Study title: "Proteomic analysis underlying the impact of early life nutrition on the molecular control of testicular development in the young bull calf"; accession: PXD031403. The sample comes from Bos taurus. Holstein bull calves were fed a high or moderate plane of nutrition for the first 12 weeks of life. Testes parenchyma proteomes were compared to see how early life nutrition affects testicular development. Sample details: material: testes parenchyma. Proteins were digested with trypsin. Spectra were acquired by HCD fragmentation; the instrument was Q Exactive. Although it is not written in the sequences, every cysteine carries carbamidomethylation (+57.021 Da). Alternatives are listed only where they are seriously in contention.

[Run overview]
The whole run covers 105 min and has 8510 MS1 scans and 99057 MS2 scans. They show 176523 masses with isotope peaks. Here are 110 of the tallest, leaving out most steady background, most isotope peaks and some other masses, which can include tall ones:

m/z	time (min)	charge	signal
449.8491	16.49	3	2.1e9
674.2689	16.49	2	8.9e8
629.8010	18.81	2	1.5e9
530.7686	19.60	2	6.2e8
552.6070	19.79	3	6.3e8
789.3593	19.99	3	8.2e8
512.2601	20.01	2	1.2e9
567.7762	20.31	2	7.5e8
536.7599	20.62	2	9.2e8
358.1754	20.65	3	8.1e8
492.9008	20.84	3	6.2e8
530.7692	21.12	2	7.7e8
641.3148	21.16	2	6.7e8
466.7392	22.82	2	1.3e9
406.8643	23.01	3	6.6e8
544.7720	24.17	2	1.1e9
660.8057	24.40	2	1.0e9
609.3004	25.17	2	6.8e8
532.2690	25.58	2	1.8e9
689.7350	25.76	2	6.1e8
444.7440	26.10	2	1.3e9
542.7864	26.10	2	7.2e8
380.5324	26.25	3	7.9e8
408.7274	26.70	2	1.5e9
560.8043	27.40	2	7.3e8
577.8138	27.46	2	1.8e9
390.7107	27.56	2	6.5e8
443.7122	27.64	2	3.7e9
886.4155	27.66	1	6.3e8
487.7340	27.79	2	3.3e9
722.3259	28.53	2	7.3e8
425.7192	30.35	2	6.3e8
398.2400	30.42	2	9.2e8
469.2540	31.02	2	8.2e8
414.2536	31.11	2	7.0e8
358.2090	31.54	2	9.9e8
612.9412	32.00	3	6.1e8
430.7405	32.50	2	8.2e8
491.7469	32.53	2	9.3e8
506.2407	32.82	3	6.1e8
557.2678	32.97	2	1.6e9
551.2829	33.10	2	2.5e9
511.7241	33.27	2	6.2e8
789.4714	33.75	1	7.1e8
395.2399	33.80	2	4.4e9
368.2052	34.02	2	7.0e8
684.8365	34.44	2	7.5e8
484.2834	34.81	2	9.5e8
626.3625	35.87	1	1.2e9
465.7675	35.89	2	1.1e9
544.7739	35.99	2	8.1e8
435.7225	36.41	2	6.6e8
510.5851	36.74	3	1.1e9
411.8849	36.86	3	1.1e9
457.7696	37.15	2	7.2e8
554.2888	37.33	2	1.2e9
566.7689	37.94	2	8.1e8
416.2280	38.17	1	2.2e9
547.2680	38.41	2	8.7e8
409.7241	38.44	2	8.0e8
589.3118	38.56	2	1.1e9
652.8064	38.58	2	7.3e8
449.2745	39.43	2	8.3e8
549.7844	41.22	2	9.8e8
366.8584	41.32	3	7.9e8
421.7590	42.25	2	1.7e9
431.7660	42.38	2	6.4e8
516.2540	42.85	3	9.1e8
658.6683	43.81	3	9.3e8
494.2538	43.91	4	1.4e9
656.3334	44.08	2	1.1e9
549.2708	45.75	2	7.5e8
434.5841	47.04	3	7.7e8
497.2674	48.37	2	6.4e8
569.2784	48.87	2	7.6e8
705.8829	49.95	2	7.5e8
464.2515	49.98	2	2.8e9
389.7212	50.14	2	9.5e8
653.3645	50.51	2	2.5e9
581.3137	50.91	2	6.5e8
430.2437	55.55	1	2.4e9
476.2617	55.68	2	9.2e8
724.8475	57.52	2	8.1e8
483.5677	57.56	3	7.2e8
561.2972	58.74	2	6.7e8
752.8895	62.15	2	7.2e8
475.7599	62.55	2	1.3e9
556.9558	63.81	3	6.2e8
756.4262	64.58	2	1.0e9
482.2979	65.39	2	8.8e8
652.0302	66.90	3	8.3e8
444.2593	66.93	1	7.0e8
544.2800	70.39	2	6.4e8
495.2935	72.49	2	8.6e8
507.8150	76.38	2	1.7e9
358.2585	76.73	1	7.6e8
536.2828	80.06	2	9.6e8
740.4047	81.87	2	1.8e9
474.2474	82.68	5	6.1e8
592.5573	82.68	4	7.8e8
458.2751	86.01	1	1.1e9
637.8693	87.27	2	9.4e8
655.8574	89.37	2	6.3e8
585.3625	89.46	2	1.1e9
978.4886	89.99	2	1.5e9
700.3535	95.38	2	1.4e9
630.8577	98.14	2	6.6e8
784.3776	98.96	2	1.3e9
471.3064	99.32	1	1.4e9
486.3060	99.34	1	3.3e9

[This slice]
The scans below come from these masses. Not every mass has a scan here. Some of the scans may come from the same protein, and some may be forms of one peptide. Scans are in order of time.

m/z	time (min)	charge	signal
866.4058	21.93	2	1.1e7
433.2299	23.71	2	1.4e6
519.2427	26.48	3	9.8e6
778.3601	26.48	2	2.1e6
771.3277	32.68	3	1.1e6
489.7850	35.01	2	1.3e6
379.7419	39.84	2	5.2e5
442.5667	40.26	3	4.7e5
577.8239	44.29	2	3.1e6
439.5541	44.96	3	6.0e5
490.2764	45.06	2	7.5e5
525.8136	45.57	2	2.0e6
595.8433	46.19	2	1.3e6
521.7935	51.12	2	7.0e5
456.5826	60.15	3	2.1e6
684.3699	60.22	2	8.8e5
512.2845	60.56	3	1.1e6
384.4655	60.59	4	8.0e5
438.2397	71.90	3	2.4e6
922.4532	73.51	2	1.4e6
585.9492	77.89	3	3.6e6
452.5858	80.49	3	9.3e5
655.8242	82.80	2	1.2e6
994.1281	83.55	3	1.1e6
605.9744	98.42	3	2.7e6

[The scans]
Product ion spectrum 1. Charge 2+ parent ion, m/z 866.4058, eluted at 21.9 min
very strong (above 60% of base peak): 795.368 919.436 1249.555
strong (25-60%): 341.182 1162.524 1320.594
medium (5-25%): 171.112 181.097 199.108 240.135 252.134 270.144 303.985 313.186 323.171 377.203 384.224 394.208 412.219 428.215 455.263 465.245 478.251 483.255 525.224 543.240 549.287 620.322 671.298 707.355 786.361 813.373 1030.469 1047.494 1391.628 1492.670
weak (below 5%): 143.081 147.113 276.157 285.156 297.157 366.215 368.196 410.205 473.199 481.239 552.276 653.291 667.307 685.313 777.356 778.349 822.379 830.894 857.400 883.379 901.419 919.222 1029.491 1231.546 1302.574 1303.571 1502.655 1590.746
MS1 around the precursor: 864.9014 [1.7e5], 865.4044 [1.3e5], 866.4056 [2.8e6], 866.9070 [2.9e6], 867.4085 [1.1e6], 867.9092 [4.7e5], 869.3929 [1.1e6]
Proposed sequence: AAPTAASDQPDSAATTEK
Estimated confidence: 0.99
Explained peaks:
b2: 143.081
y1: 147.113
int(PT-CO): 171.112
int(PT-H2O): 181.097
int(PT): 199.108
b3: 240.135
int(APT-H2O): 252.134
int(APT): 270.144
y2: 276.157
a4: 313.186
b4-H2O: 323.171
b4: 341.182
y3: 377.203
a5: 384.224
b5-H2O: 394.208
b5: 412.219
int(PTAAS): 428.215
a6: 455.263
b6-H2O: 465.245
y4: 478.251
b6: 483.255
int(PTAASD): 543.240
y5: 549.287
b7-H2O: 552.276
y6: 620.322
b8-H2O: 667.307
b8: 685.313
y7: 707.355
y16-H2O++: 786.361
y16++: 795.368
b9: 813.373
y8: 822.379
y17++: 830.894
parent-H2O++: 857.400
y9-H2O: 901.419
y9: 919.436
y10-H2O: 1029.491
y10-NH3: 1030.469
y10: 1047.494
y11: 1162.524
y12-H2O: 1231.546
y12: 1249.555
y13-H2O: 1302.574
y13-NH3: 1303.571
y13: 1320.594
y14: 1391.628
y15: 1492.670

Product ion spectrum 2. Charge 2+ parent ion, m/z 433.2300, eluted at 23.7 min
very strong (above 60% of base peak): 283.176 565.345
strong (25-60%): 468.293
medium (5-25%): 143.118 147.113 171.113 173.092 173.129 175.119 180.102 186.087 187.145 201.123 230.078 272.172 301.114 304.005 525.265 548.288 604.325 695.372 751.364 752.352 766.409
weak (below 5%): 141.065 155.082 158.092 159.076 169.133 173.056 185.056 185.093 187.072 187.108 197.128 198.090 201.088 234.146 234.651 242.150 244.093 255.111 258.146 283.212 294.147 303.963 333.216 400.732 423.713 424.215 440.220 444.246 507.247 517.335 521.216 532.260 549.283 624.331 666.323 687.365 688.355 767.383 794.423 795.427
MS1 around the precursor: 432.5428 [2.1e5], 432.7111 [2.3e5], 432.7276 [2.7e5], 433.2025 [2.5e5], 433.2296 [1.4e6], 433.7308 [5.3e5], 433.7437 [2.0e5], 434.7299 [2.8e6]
Proposed sequence: AGGDPPVPR
Estimated confidence: 0.99
Explained peaks:
a3: 158.092
int(PV-CO): 169.133
int(GD): 173.056
y1: 175.119
b3: 186.087
int(PV): 197.128
int(GGD): 230.078
y4++: 234.651
y2: 272.172
y5++: 283.176
b4: 301.114
y4: 468.293
y5: 565.345

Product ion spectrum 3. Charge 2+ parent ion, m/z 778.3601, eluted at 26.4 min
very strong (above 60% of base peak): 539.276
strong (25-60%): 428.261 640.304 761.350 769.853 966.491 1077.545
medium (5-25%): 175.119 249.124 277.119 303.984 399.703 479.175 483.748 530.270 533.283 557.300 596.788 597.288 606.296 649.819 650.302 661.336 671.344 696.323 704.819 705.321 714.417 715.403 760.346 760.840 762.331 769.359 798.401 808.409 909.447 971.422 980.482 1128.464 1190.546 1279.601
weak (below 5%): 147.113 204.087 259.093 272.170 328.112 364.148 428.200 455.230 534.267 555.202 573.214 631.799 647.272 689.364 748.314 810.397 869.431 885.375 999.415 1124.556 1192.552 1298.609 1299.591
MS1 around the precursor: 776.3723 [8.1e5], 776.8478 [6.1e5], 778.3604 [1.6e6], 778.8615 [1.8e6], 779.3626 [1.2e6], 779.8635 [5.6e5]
Proposed sequence: FESDPATHNEPGVR
Estimated confidence: 0.99
Explained peaks:
y1: 175.119
a2: 249.124
b2: 277.119
b3: 364.148
y4: 428.261
y8++: 455.230
b4: 479.175
y10-H2O++: 530.270
y10++: 539.276
y5: 557.300
y11++: 596.788
y11++ isotope: 597.288
y12-NH3++: 631.799
y12++: 640.304
b6: 647.272
y6: 671.344
y13-NH3++: 696.323
y13++: 704.819
y13++ isotope: 705.321
b7: 748.314
parent-H2O++: 769.359
parent-NH3++: 769.853
y7: 808.409
b8: 885.375
y8: 909.447
a9: 971.422
y9: 980.482
b9: 999.415
y10: 1077.545
b10: 1128.464
y11: 1192.552
y12: 1279.601

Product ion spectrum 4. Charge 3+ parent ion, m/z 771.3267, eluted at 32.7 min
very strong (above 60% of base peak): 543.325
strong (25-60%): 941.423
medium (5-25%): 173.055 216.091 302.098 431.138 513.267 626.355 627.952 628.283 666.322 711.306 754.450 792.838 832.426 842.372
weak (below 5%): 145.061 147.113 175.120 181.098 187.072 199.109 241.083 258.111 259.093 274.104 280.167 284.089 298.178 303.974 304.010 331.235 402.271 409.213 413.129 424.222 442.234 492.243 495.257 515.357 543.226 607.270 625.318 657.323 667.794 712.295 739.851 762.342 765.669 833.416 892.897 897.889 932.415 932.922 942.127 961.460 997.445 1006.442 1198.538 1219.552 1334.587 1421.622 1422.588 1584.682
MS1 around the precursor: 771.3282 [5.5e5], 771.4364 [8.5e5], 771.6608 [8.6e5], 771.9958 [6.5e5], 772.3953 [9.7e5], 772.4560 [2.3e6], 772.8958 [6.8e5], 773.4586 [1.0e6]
Proposed sequence: DGEEPTVYSDEEEPKDESTR
Estimated confidence: 0.99
Explained peaks:
a2: 145.061
b2: 173.055
y1: 175.120
a3: 274.104
int(PTV-H2O): 280.167
b3-H2O: 284.089
int(PTV): 298.178
b3: 302.098
b4-H2O: 413.129
b4: 431.138
y4: 492.243
y5: 607.270
y11++: 667.794
y12++: 711.306
y13++: 792.838
y7: 832.426
y14++: 842.372
y15++: 892.897
y16-H2O++: 932.415
y16-NH3++: 932.922
y16++: 941.423
y8: 961.460
y17-NH3++: 997.445
y10: 1219.552
y11: 1334.587
y12: 1421.622
y13: 1584.682

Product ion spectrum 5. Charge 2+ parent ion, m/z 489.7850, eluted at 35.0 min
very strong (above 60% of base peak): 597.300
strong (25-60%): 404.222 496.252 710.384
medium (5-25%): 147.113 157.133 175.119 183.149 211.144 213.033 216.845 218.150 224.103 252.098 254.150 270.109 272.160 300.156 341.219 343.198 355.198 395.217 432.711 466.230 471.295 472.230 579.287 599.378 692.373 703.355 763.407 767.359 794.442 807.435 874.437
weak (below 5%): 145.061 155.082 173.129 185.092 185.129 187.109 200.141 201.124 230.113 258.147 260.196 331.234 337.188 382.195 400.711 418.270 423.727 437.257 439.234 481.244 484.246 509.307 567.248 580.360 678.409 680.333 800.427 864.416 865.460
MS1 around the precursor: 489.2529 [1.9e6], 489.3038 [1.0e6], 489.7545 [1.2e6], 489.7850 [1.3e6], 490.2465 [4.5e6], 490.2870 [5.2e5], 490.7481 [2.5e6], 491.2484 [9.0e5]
Proposed sequence: LADVAPAPPK
Estimated confidence: 0.90
Explained peaks:
y1: 147.113
a2: 157.133
b2: 185.129
a3: 272.160
b3: 300.156
y3: 341.219
y5: 509.307
y8: 794.442
Another precursor seems to contribute: DGPLTGTYR (2+, m/z 490.25): y1 175.119, b3 270.109, y3 439.234, y4 496.252, y5 597.300, y6 710.384, y7 807.435

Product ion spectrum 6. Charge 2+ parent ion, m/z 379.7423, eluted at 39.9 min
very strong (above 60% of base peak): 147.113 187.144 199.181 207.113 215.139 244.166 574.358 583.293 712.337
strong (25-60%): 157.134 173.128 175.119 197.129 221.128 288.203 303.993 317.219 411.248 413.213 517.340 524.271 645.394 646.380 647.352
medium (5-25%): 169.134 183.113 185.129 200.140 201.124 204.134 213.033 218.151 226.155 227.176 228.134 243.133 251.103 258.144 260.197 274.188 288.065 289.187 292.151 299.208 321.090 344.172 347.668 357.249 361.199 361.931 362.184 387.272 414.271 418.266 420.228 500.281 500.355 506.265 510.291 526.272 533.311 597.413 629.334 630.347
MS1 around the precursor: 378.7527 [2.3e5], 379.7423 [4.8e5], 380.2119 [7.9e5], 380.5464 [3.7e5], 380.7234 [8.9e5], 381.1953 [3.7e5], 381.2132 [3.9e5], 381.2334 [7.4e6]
Proposed sequence: LAGVTLGK
Estimated confidence: 0.98
Explained peaks:
y1: 147.113
a2: 157.134
b2: 185.129
y4-NH3++: 201.124
y2: 204.134
y3-H2O: 299.208
y3: 317.219
y4: 418.266
y5: 517.340
y6: 574.358
y7: 645.394

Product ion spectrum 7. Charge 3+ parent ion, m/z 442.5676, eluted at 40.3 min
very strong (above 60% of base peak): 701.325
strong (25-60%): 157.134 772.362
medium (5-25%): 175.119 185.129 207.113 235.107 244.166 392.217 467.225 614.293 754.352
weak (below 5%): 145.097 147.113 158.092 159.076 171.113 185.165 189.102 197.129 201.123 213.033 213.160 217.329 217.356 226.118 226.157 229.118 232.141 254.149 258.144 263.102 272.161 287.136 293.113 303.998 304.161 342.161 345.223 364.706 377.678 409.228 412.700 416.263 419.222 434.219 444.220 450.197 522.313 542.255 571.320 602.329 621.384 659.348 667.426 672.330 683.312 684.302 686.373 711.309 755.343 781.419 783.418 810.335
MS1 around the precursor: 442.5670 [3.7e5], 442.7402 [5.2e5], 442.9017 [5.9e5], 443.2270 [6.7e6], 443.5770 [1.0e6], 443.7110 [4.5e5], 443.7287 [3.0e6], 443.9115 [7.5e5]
Proposed sequence: none found

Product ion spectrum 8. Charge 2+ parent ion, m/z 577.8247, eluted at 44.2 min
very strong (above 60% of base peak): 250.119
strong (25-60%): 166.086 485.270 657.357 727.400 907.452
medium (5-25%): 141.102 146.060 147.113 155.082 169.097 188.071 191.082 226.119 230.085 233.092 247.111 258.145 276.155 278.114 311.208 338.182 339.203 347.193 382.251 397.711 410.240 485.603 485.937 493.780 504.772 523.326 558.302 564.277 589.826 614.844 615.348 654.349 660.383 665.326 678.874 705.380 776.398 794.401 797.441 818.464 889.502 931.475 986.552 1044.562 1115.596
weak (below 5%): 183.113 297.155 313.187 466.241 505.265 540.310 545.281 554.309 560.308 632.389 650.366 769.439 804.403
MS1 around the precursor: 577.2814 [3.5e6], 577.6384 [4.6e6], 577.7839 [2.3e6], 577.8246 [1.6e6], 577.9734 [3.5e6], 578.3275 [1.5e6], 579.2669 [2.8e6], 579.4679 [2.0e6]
Proposed sequence: PAPALSIETQK
Estimated confidence: 0.90
Explained peaks:
a2: 141.102
y1: 147.113
b2: 169.097
y2-NH3: 258.145
y9-NH3++: 485.270
y9++: 493.780
y4: 505.265
y6: 705.380
y7: 818.464
y8: 889.502
y9: 986.552

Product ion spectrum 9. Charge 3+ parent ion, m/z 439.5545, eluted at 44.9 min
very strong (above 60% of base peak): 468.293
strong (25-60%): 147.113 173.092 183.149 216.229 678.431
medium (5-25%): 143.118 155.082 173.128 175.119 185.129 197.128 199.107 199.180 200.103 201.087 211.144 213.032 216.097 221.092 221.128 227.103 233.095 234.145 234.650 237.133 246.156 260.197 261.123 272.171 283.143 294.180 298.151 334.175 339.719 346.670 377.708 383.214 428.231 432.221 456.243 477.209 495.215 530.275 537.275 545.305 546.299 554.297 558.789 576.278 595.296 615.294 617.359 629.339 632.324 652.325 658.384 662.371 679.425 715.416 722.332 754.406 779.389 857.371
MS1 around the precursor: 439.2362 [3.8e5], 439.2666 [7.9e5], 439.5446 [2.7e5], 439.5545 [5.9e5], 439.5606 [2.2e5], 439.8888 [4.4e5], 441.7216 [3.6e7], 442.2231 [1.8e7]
Proposed sequence: AEGGFTHDELLK
Estimated confidence: 0.99
Explained peaks:
y1: 147.113
a2: 173.092
b2: 201.087
y2: 260.197
y6++: 377.708
y7++: 428.231
y9++: 530.275
y10++: 558.789
y5: 617.359
y6: 754.406

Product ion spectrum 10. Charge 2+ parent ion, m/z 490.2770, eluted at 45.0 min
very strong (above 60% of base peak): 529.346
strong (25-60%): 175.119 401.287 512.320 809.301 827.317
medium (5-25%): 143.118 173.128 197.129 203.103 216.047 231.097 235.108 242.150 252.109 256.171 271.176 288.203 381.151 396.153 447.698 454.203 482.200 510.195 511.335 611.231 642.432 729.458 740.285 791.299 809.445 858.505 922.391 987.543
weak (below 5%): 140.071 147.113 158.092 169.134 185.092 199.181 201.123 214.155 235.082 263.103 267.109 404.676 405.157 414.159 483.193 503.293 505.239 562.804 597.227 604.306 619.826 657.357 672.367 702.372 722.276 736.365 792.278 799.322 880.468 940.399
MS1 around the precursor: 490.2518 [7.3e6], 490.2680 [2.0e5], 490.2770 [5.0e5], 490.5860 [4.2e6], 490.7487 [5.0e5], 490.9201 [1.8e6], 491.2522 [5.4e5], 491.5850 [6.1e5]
Proposed sequence: VADIYLASK
Estimated confidence: 0.90
Explained peaks:
a2: 143.118
y1: 147.113
y4-NH3++: 201.123
b6-H2O: 657.357
y7: 809.445
y8: 880.468
Another precursor seems to contribute: TENHEESIQILR (3+, m/z 490.25): y1 175.119, b2 231.097, y2 288.203, y3 401.287, b4 482.200, y4 529.346, y5 642.432, y6 729.458, b6 740.285, b7 827.317, y7 858.505, b8 940.399, y8 987.543

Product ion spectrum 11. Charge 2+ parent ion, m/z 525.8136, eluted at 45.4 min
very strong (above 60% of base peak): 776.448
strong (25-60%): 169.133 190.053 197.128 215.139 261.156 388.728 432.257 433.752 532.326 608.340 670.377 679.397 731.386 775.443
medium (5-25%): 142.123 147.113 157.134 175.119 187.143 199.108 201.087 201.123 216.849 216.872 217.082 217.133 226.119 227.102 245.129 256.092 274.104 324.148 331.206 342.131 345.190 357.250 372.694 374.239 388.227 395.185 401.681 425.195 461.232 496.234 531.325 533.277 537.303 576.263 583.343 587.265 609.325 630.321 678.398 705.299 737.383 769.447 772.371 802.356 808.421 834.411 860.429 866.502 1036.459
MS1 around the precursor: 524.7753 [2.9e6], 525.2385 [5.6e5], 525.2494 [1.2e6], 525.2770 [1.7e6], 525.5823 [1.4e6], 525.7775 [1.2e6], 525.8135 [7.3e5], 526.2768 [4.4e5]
Proposed sequence: LAPVSPEPIK
Estimated confidence: 0.90
Explained peaks:
y1: 147.113
a2: 157.134
y3: 357.250
y8++: 433.752
y5: 583.343
y6: 670.377
y7: 769.447
y8: 866.502
Another precursor seems to contribute: LTWHAYPEDAENK (3+, m/z 525.25): b2 215.139, y2 261.156, y4 461.232, y5 576.263, y7 802.356, y9 1036.459

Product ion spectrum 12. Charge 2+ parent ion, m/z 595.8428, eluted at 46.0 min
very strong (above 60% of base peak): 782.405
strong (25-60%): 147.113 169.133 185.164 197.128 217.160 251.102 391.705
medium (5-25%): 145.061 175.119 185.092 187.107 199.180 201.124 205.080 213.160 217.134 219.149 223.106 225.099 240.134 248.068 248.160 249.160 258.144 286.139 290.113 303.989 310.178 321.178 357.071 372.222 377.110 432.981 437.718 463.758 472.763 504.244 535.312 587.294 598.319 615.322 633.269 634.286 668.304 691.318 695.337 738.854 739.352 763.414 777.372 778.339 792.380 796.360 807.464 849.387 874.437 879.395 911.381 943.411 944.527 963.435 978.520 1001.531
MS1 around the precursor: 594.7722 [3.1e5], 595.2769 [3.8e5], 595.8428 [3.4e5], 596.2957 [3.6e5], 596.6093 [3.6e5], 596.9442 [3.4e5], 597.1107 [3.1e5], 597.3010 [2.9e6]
Proposed sequence: LVPVPSPEPQK
Estimated confidence: 0.98
Explained peaks:
y1: 147.113
a2: 185.164
b2: 213.160
y2-NH3: 258.144
y3: 372.222
y7++: 391.705
y5: 598.319
y7: 782.405
y9: 978.520

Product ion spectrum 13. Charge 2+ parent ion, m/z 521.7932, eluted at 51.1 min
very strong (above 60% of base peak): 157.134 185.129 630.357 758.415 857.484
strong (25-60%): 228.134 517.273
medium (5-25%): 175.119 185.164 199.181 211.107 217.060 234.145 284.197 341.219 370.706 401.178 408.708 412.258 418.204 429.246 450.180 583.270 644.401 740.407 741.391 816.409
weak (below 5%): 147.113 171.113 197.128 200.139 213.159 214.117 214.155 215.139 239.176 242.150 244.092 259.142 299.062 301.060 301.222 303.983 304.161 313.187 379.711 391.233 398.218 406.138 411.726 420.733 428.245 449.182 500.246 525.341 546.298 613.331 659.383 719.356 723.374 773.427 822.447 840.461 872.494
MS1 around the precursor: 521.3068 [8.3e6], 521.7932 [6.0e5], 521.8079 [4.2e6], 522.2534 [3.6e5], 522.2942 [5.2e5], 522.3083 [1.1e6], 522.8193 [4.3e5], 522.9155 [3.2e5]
Proposed sequence: LLPGLEADSK
Estimated confidence: 0.35
Other contenders: something else, probability 0.65
Explained peaks:
y1: 147.113
a2: 199.181
y2: 234.145
y8++: 408.708
y7: 719.356
y8: 816.409

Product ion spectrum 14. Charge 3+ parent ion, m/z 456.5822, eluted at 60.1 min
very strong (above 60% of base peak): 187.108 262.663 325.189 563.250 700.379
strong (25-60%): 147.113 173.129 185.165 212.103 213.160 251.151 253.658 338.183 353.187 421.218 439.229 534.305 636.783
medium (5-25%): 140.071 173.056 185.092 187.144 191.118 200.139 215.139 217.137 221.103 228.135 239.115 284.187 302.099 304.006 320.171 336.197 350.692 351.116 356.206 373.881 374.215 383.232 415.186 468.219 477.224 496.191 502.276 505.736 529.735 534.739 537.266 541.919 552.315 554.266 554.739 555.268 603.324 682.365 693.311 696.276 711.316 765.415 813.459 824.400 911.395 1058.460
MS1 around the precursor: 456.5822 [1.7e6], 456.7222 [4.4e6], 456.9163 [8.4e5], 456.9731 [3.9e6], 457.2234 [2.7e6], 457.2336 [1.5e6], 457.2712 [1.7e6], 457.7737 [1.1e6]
Proposed sequence: ETPNILPTAHFK
Estimated confidence: 0.90
Explained peaks:
y1: 147.113
y6++: 350.692
y4: 502.276
b5-H2O: 537.266
y5: 603.324
y6-H2O: 682.365
y6: 700.379
b7: 765.415
y7: 813.459

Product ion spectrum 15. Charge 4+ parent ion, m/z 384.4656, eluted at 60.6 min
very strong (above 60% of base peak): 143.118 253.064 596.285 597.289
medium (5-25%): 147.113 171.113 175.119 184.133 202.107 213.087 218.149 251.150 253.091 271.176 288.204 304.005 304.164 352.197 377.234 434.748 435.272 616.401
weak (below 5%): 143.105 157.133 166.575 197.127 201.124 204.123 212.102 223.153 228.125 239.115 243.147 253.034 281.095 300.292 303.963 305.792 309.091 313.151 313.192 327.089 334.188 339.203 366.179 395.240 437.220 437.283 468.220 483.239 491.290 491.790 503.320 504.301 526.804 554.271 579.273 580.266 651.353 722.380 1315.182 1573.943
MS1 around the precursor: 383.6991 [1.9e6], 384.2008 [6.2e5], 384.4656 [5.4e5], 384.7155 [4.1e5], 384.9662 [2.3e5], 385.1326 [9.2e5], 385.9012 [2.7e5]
Proposed sequence: LHTMALDHITAIAK
Estimated confidence: 0.90
Explained peaks:
y1: 147.113
y2-NH3: 201.124
y2: 218.149
a2: 223.153
b2: 251.150
b6++: 334.188
b3: 352.197
y7++: 377.234
y8++: 434.748
b4: 483.239
y9++: 491.290
y9++ isotope: 491.790
y5: 503.320
y10++: 526.804
b5: 554.271
y6: 616.401

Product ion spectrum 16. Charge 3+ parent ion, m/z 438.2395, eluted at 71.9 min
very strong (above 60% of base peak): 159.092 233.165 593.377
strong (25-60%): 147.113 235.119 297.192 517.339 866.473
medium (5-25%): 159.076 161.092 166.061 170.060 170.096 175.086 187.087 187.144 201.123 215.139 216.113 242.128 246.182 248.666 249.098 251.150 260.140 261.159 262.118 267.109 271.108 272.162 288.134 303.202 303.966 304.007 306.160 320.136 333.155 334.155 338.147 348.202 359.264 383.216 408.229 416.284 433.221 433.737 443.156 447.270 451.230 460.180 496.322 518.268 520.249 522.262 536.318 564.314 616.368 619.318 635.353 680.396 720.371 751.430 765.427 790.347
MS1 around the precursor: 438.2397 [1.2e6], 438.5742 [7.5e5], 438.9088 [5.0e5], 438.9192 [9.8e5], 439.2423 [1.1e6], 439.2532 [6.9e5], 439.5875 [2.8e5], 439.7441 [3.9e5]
Proposed sequence: LFWTGDPHLVK
Estimated confidence: 0.99
Explained peaks:
y1: 147.113
int(TG): 159.076
Imm-W: 159.092
a2: 233.165
int(PH): 235.119
y2: 246.182
y4++: 248.666
int(HL): 251.150
int(WT-CO): 260.140
b2: 261.159
int(WT): 288.134
y5++: 297.192
int(FW-CO): 306.160
int(FW): 334.155
int(PHL): 348.202
y3: 359.264
y7++: 383.216
y8++: 433.737
int(PHLV): 447.270
int(WTGD): 460.180
y4: 496.322
y9-NH3++: 518.268
y5: 593.377
y7: 765.427
y8: 866.473
Another precursor seems to contribute: EHALLAYTLGVK (3+, m/z 438.92): b2 267.109, y3 303.202, b3 338.147, y4 416.284, b4 451.230, b5 564.314, b6 635.353, y6 680.396, y7 751.430

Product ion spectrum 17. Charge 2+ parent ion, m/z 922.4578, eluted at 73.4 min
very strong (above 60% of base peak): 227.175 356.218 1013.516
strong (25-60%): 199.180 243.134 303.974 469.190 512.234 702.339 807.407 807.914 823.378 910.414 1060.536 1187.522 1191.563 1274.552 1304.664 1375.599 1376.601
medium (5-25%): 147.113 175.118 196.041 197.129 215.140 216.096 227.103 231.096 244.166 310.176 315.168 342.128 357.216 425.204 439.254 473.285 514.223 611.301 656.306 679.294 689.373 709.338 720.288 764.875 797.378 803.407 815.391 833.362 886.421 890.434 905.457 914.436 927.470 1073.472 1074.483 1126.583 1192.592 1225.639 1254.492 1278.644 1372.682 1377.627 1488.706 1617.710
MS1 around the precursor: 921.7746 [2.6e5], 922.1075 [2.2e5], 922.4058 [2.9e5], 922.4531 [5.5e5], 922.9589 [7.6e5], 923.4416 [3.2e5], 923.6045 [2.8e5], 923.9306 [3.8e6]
Proposed sequence: LLELTSNYSPDVSDYK
Estimated confidence: 0.90
Explained peaks:
y1: 147.113
a2: 199.180
b2: 227.175
y2: 310.176
b3: 356.218
y3: 425.204
y4: 512.234
y5: 611.301
y12-H2O++: 679.294
y7: 823.378
y8: 910.414
y9: 1073.472
y10: 1187.522
y11: 1274.552
y12: 1375.599
y12 isotope: 1376.601
y14: 1617.710

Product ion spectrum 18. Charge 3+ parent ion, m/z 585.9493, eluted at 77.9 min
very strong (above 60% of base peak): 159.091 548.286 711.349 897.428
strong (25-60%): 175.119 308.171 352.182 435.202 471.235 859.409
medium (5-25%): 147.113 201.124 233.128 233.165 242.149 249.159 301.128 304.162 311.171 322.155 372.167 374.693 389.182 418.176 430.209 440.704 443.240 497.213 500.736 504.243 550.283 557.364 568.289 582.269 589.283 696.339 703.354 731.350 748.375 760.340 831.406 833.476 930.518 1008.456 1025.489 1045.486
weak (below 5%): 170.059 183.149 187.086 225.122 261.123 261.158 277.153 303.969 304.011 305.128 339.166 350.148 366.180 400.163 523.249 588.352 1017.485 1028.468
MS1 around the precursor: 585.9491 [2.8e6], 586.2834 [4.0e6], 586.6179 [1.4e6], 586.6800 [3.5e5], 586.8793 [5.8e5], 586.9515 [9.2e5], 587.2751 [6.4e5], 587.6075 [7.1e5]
Proposed sequence: VAHYPYQWYLMER
Estimated confidence: 0.99
Explained peaks:
Imm-W: 159.091
y1: 175.119
int(YP-CO): 233.128
int(YL-CO): 249.159
int(YP): 261.123
int(YL): 277.153
int(HY): 301.128
y2: 304.162
b3: 308.171
int(WY-CO): 322.155
int(WY): 350.148
b6++: 366.180
int(AHY): 372.167
int(PYQ): 389.182
y3-NH3: 418.176
b7++: 430.209
y3: 435.202
y6-NH3++: 440.704
a4: 443.240
b4: 471.235
y7-H2O++: 504.243
b8++: 523.249
y4: 548.286
b5: 568.289
a6: 703.354
y5: 711.349
b6: 731.350
b7: 859.409
y6: 897.428
y7-NH3: 1008.456
y7: 1025.489
b8-NH3: 1028.468
b8: 1045.486

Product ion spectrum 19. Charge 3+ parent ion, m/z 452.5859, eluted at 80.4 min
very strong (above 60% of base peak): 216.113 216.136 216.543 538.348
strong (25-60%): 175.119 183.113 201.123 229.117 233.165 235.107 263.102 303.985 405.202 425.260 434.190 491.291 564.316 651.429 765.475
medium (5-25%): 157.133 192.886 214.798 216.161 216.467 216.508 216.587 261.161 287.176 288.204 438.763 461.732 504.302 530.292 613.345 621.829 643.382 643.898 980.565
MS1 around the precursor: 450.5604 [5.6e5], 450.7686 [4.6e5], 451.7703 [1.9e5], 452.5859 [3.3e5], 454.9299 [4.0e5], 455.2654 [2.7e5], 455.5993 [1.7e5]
Proposed sequence: LDFSQNLLHIR
Estimated confidence: 0.99
Explained peaks:
y1: 175.119
a2: 201.123
b2: 229.117
y4-NH3++: 261.161
y2: 288.204
y3: 425.260
y7-NH3++: 438.763
y4: 538.348
y9++: 564.316
y10++: 621.829
y5: 651.429
y6: 765.475
y8: 980.565

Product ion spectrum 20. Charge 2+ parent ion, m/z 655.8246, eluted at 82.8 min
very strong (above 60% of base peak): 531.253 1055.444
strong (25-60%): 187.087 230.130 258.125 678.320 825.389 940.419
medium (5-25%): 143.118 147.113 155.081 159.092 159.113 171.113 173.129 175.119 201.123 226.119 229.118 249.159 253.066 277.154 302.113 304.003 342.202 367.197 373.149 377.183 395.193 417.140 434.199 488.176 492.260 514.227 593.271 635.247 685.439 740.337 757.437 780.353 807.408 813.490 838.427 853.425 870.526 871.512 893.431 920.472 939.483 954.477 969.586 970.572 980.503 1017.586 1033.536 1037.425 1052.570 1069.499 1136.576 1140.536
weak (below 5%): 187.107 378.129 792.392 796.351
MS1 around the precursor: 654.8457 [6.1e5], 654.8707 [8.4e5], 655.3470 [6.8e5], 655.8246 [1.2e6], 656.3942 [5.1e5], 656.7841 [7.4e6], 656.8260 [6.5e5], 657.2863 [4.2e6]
Proposed sequence: AVADTLFEMASR
Estimated confidence: 0.90
Explained peaks:
a2: 143.118
b2: 171.113
y1: 175.119
y5: 593.271
y6: 740.337
y7: 853.425
y8: 954.477
y9: 1069.499
y10: 1140.536
Another precursor seems to contribute: AWDDFFPGSDR (2+, m/z 656.78): b2 258.125, b3 373.149, y4 434.199, b4 488.176, y5 531.253, b5 635.247, y6 678.320, y7 825.389, y8 940.419, y9 1055.444

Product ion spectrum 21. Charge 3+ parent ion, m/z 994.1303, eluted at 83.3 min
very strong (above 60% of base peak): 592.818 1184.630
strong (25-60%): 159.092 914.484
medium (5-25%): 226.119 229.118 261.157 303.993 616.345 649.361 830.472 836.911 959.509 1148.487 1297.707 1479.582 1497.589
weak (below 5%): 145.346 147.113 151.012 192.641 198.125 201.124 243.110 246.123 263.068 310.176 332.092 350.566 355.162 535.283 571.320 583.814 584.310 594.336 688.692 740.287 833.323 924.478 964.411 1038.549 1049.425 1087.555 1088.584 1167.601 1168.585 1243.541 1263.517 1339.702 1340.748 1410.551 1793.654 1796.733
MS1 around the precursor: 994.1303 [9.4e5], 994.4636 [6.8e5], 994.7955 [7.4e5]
Proposed sequence: VEMGTSSQNDVDM(+15.99)SWIPQETLNQINK
Estimated confidence: 0.99
Explained peaks:
y1: 147.113
Imm-W: 159.092
int(PQ-CO): 198.125
a2: 201.124
int(PQ): 226.119
b2: 229.118
int(QN): 243.110
y2: 261.157
int(DM(+15.99)): 263.068
int(PQE): 355.162
y9-H2O++: 535.283
y10-H2O++: 583.814
y10-NH3++: 584.310
y10++: 592.818
y5: 616.345
y11++: 649.361
y7: 830.472
y8: 959.509
b10: 1049.425
b11: 1148.487
y10-NH3: 1167.601
y10: 1184.630
b12: 1263.517
y11: 1297.707
b13: 1410.551
b14-H2O: 1479.582
b14: 1497.589
b16: 1796.733

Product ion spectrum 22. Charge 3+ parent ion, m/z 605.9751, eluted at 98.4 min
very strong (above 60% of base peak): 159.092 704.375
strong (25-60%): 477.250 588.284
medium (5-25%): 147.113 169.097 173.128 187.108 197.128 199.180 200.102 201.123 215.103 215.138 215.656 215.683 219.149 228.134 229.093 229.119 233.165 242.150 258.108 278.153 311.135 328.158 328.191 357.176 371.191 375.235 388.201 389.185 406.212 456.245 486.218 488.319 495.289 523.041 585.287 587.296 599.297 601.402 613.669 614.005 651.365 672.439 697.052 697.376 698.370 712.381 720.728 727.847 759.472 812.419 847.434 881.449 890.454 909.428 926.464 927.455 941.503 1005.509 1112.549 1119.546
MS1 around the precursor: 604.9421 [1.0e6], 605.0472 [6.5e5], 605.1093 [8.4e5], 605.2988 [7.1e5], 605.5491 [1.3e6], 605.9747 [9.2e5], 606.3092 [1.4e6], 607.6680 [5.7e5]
Proposed sequence: VDLQEINNWVQAQMK
Estimated confidence: 0.99
Explained peaks:
y1: 147.113
Imm-W: 159.092
a2: 187.108
int(QA): 200.102
int(DL-CO): 201.123
b2: 215.103
int(IN): 228.134
int(NN): 229.093
int(DL): 229.119
int(LQ): 242.150
int(QE): 258.108
y2: 278.153
int(DLQ): 357.176
int(LQE): 371.191
y3-H2O: 388.201
y3-NH3: 389.185
y3: 406.212
b4: 456.245
y4: 477.250
int(DLQE): 486.218
b5: 585.287
y5-NH3: 588.284
b6: 698.370
y6: 704.375
b7: 812.419
y7: 890.454
b8-NH3: 909.428
b8: 926.464

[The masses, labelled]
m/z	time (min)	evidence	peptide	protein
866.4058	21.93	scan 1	AAPTAASDQPDSAATTEK	PYM1
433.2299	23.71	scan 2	AGGDPPVPR	RRP1
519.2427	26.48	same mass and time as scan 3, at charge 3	FESDPATHNEPGVR	SEPTIN11
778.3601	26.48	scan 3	FESDPATHNEPGVR	SEPTIN11
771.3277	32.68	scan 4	DGEEPTVYSDEEEPKDESTR	a variant or close relative of PGRMC1
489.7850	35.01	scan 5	LADVAPAPPK	KMT2B
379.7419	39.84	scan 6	LAGVTLGK	EIF3G
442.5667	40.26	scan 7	not assigned	-
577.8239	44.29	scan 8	PAPALSIETQK	CHAMP1
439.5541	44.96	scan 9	AEGGFTHDELLK	RRP1
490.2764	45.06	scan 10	VADIYLASK	PLBD1
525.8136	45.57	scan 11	LAPVSPEPIK	CHAMP1
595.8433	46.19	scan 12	LVPVPSPEPQK	CHAMP1
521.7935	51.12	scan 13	LLPGLEADSK (only a guess)	DNAAF5, if the peptide is right
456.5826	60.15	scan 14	ETPNILPTAHFK	MAGED1
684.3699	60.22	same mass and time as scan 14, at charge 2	ETPNILPTAHFK	MAGED1
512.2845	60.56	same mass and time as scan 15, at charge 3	LHTMALDHITAIAK	NBAS
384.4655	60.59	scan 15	LHTMALDHITAIAK	NBAS
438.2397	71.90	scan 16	LFWTGDPHLVK	NBAS
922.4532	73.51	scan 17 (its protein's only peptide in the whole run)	LLELTSNYSPDVSDYK	COIL (rests on one peptide)
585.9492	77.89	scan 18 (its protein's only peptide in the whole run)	VAHYPYQWYLMER	NDUFA1 (rests on one peptide)
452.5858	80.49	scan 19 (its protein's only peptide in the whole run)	LDFSQNLLHIR	GLMP (rests on one peptide)
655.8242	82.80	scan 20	AVADTLFEMASR	RRP1
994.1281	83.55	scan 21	VEMGTSSQNDVDM(+15.99)SWIPQETLNQINK	SSR1
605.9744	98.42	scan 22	VDLQEINNWVQAQMK	SERPINF1

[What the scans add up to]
- Scans 2, 9 and 20: 3 peptides of Ribosomal RNA processing 1 (RRP1, Q148H9). These scans cover residues 43-54, 298-309 and 394-402 of its 446 residues.
- Scans 8, 11 and 12: 3 peptides of Chromosome alignment-maintaining phosphoprotein 1 (CHAMP1, A0AAA9T9D3). These scans cover residues 223-233 and 298-318 of its 900 residues.
- Scans 15 and 16: 2 peptides of NBAS subunit of NRZ tethering complex (NBAS, A0A3Q1MF39). These scans cover residues 1632-1642 and 2045-2058 of its 2149 residues.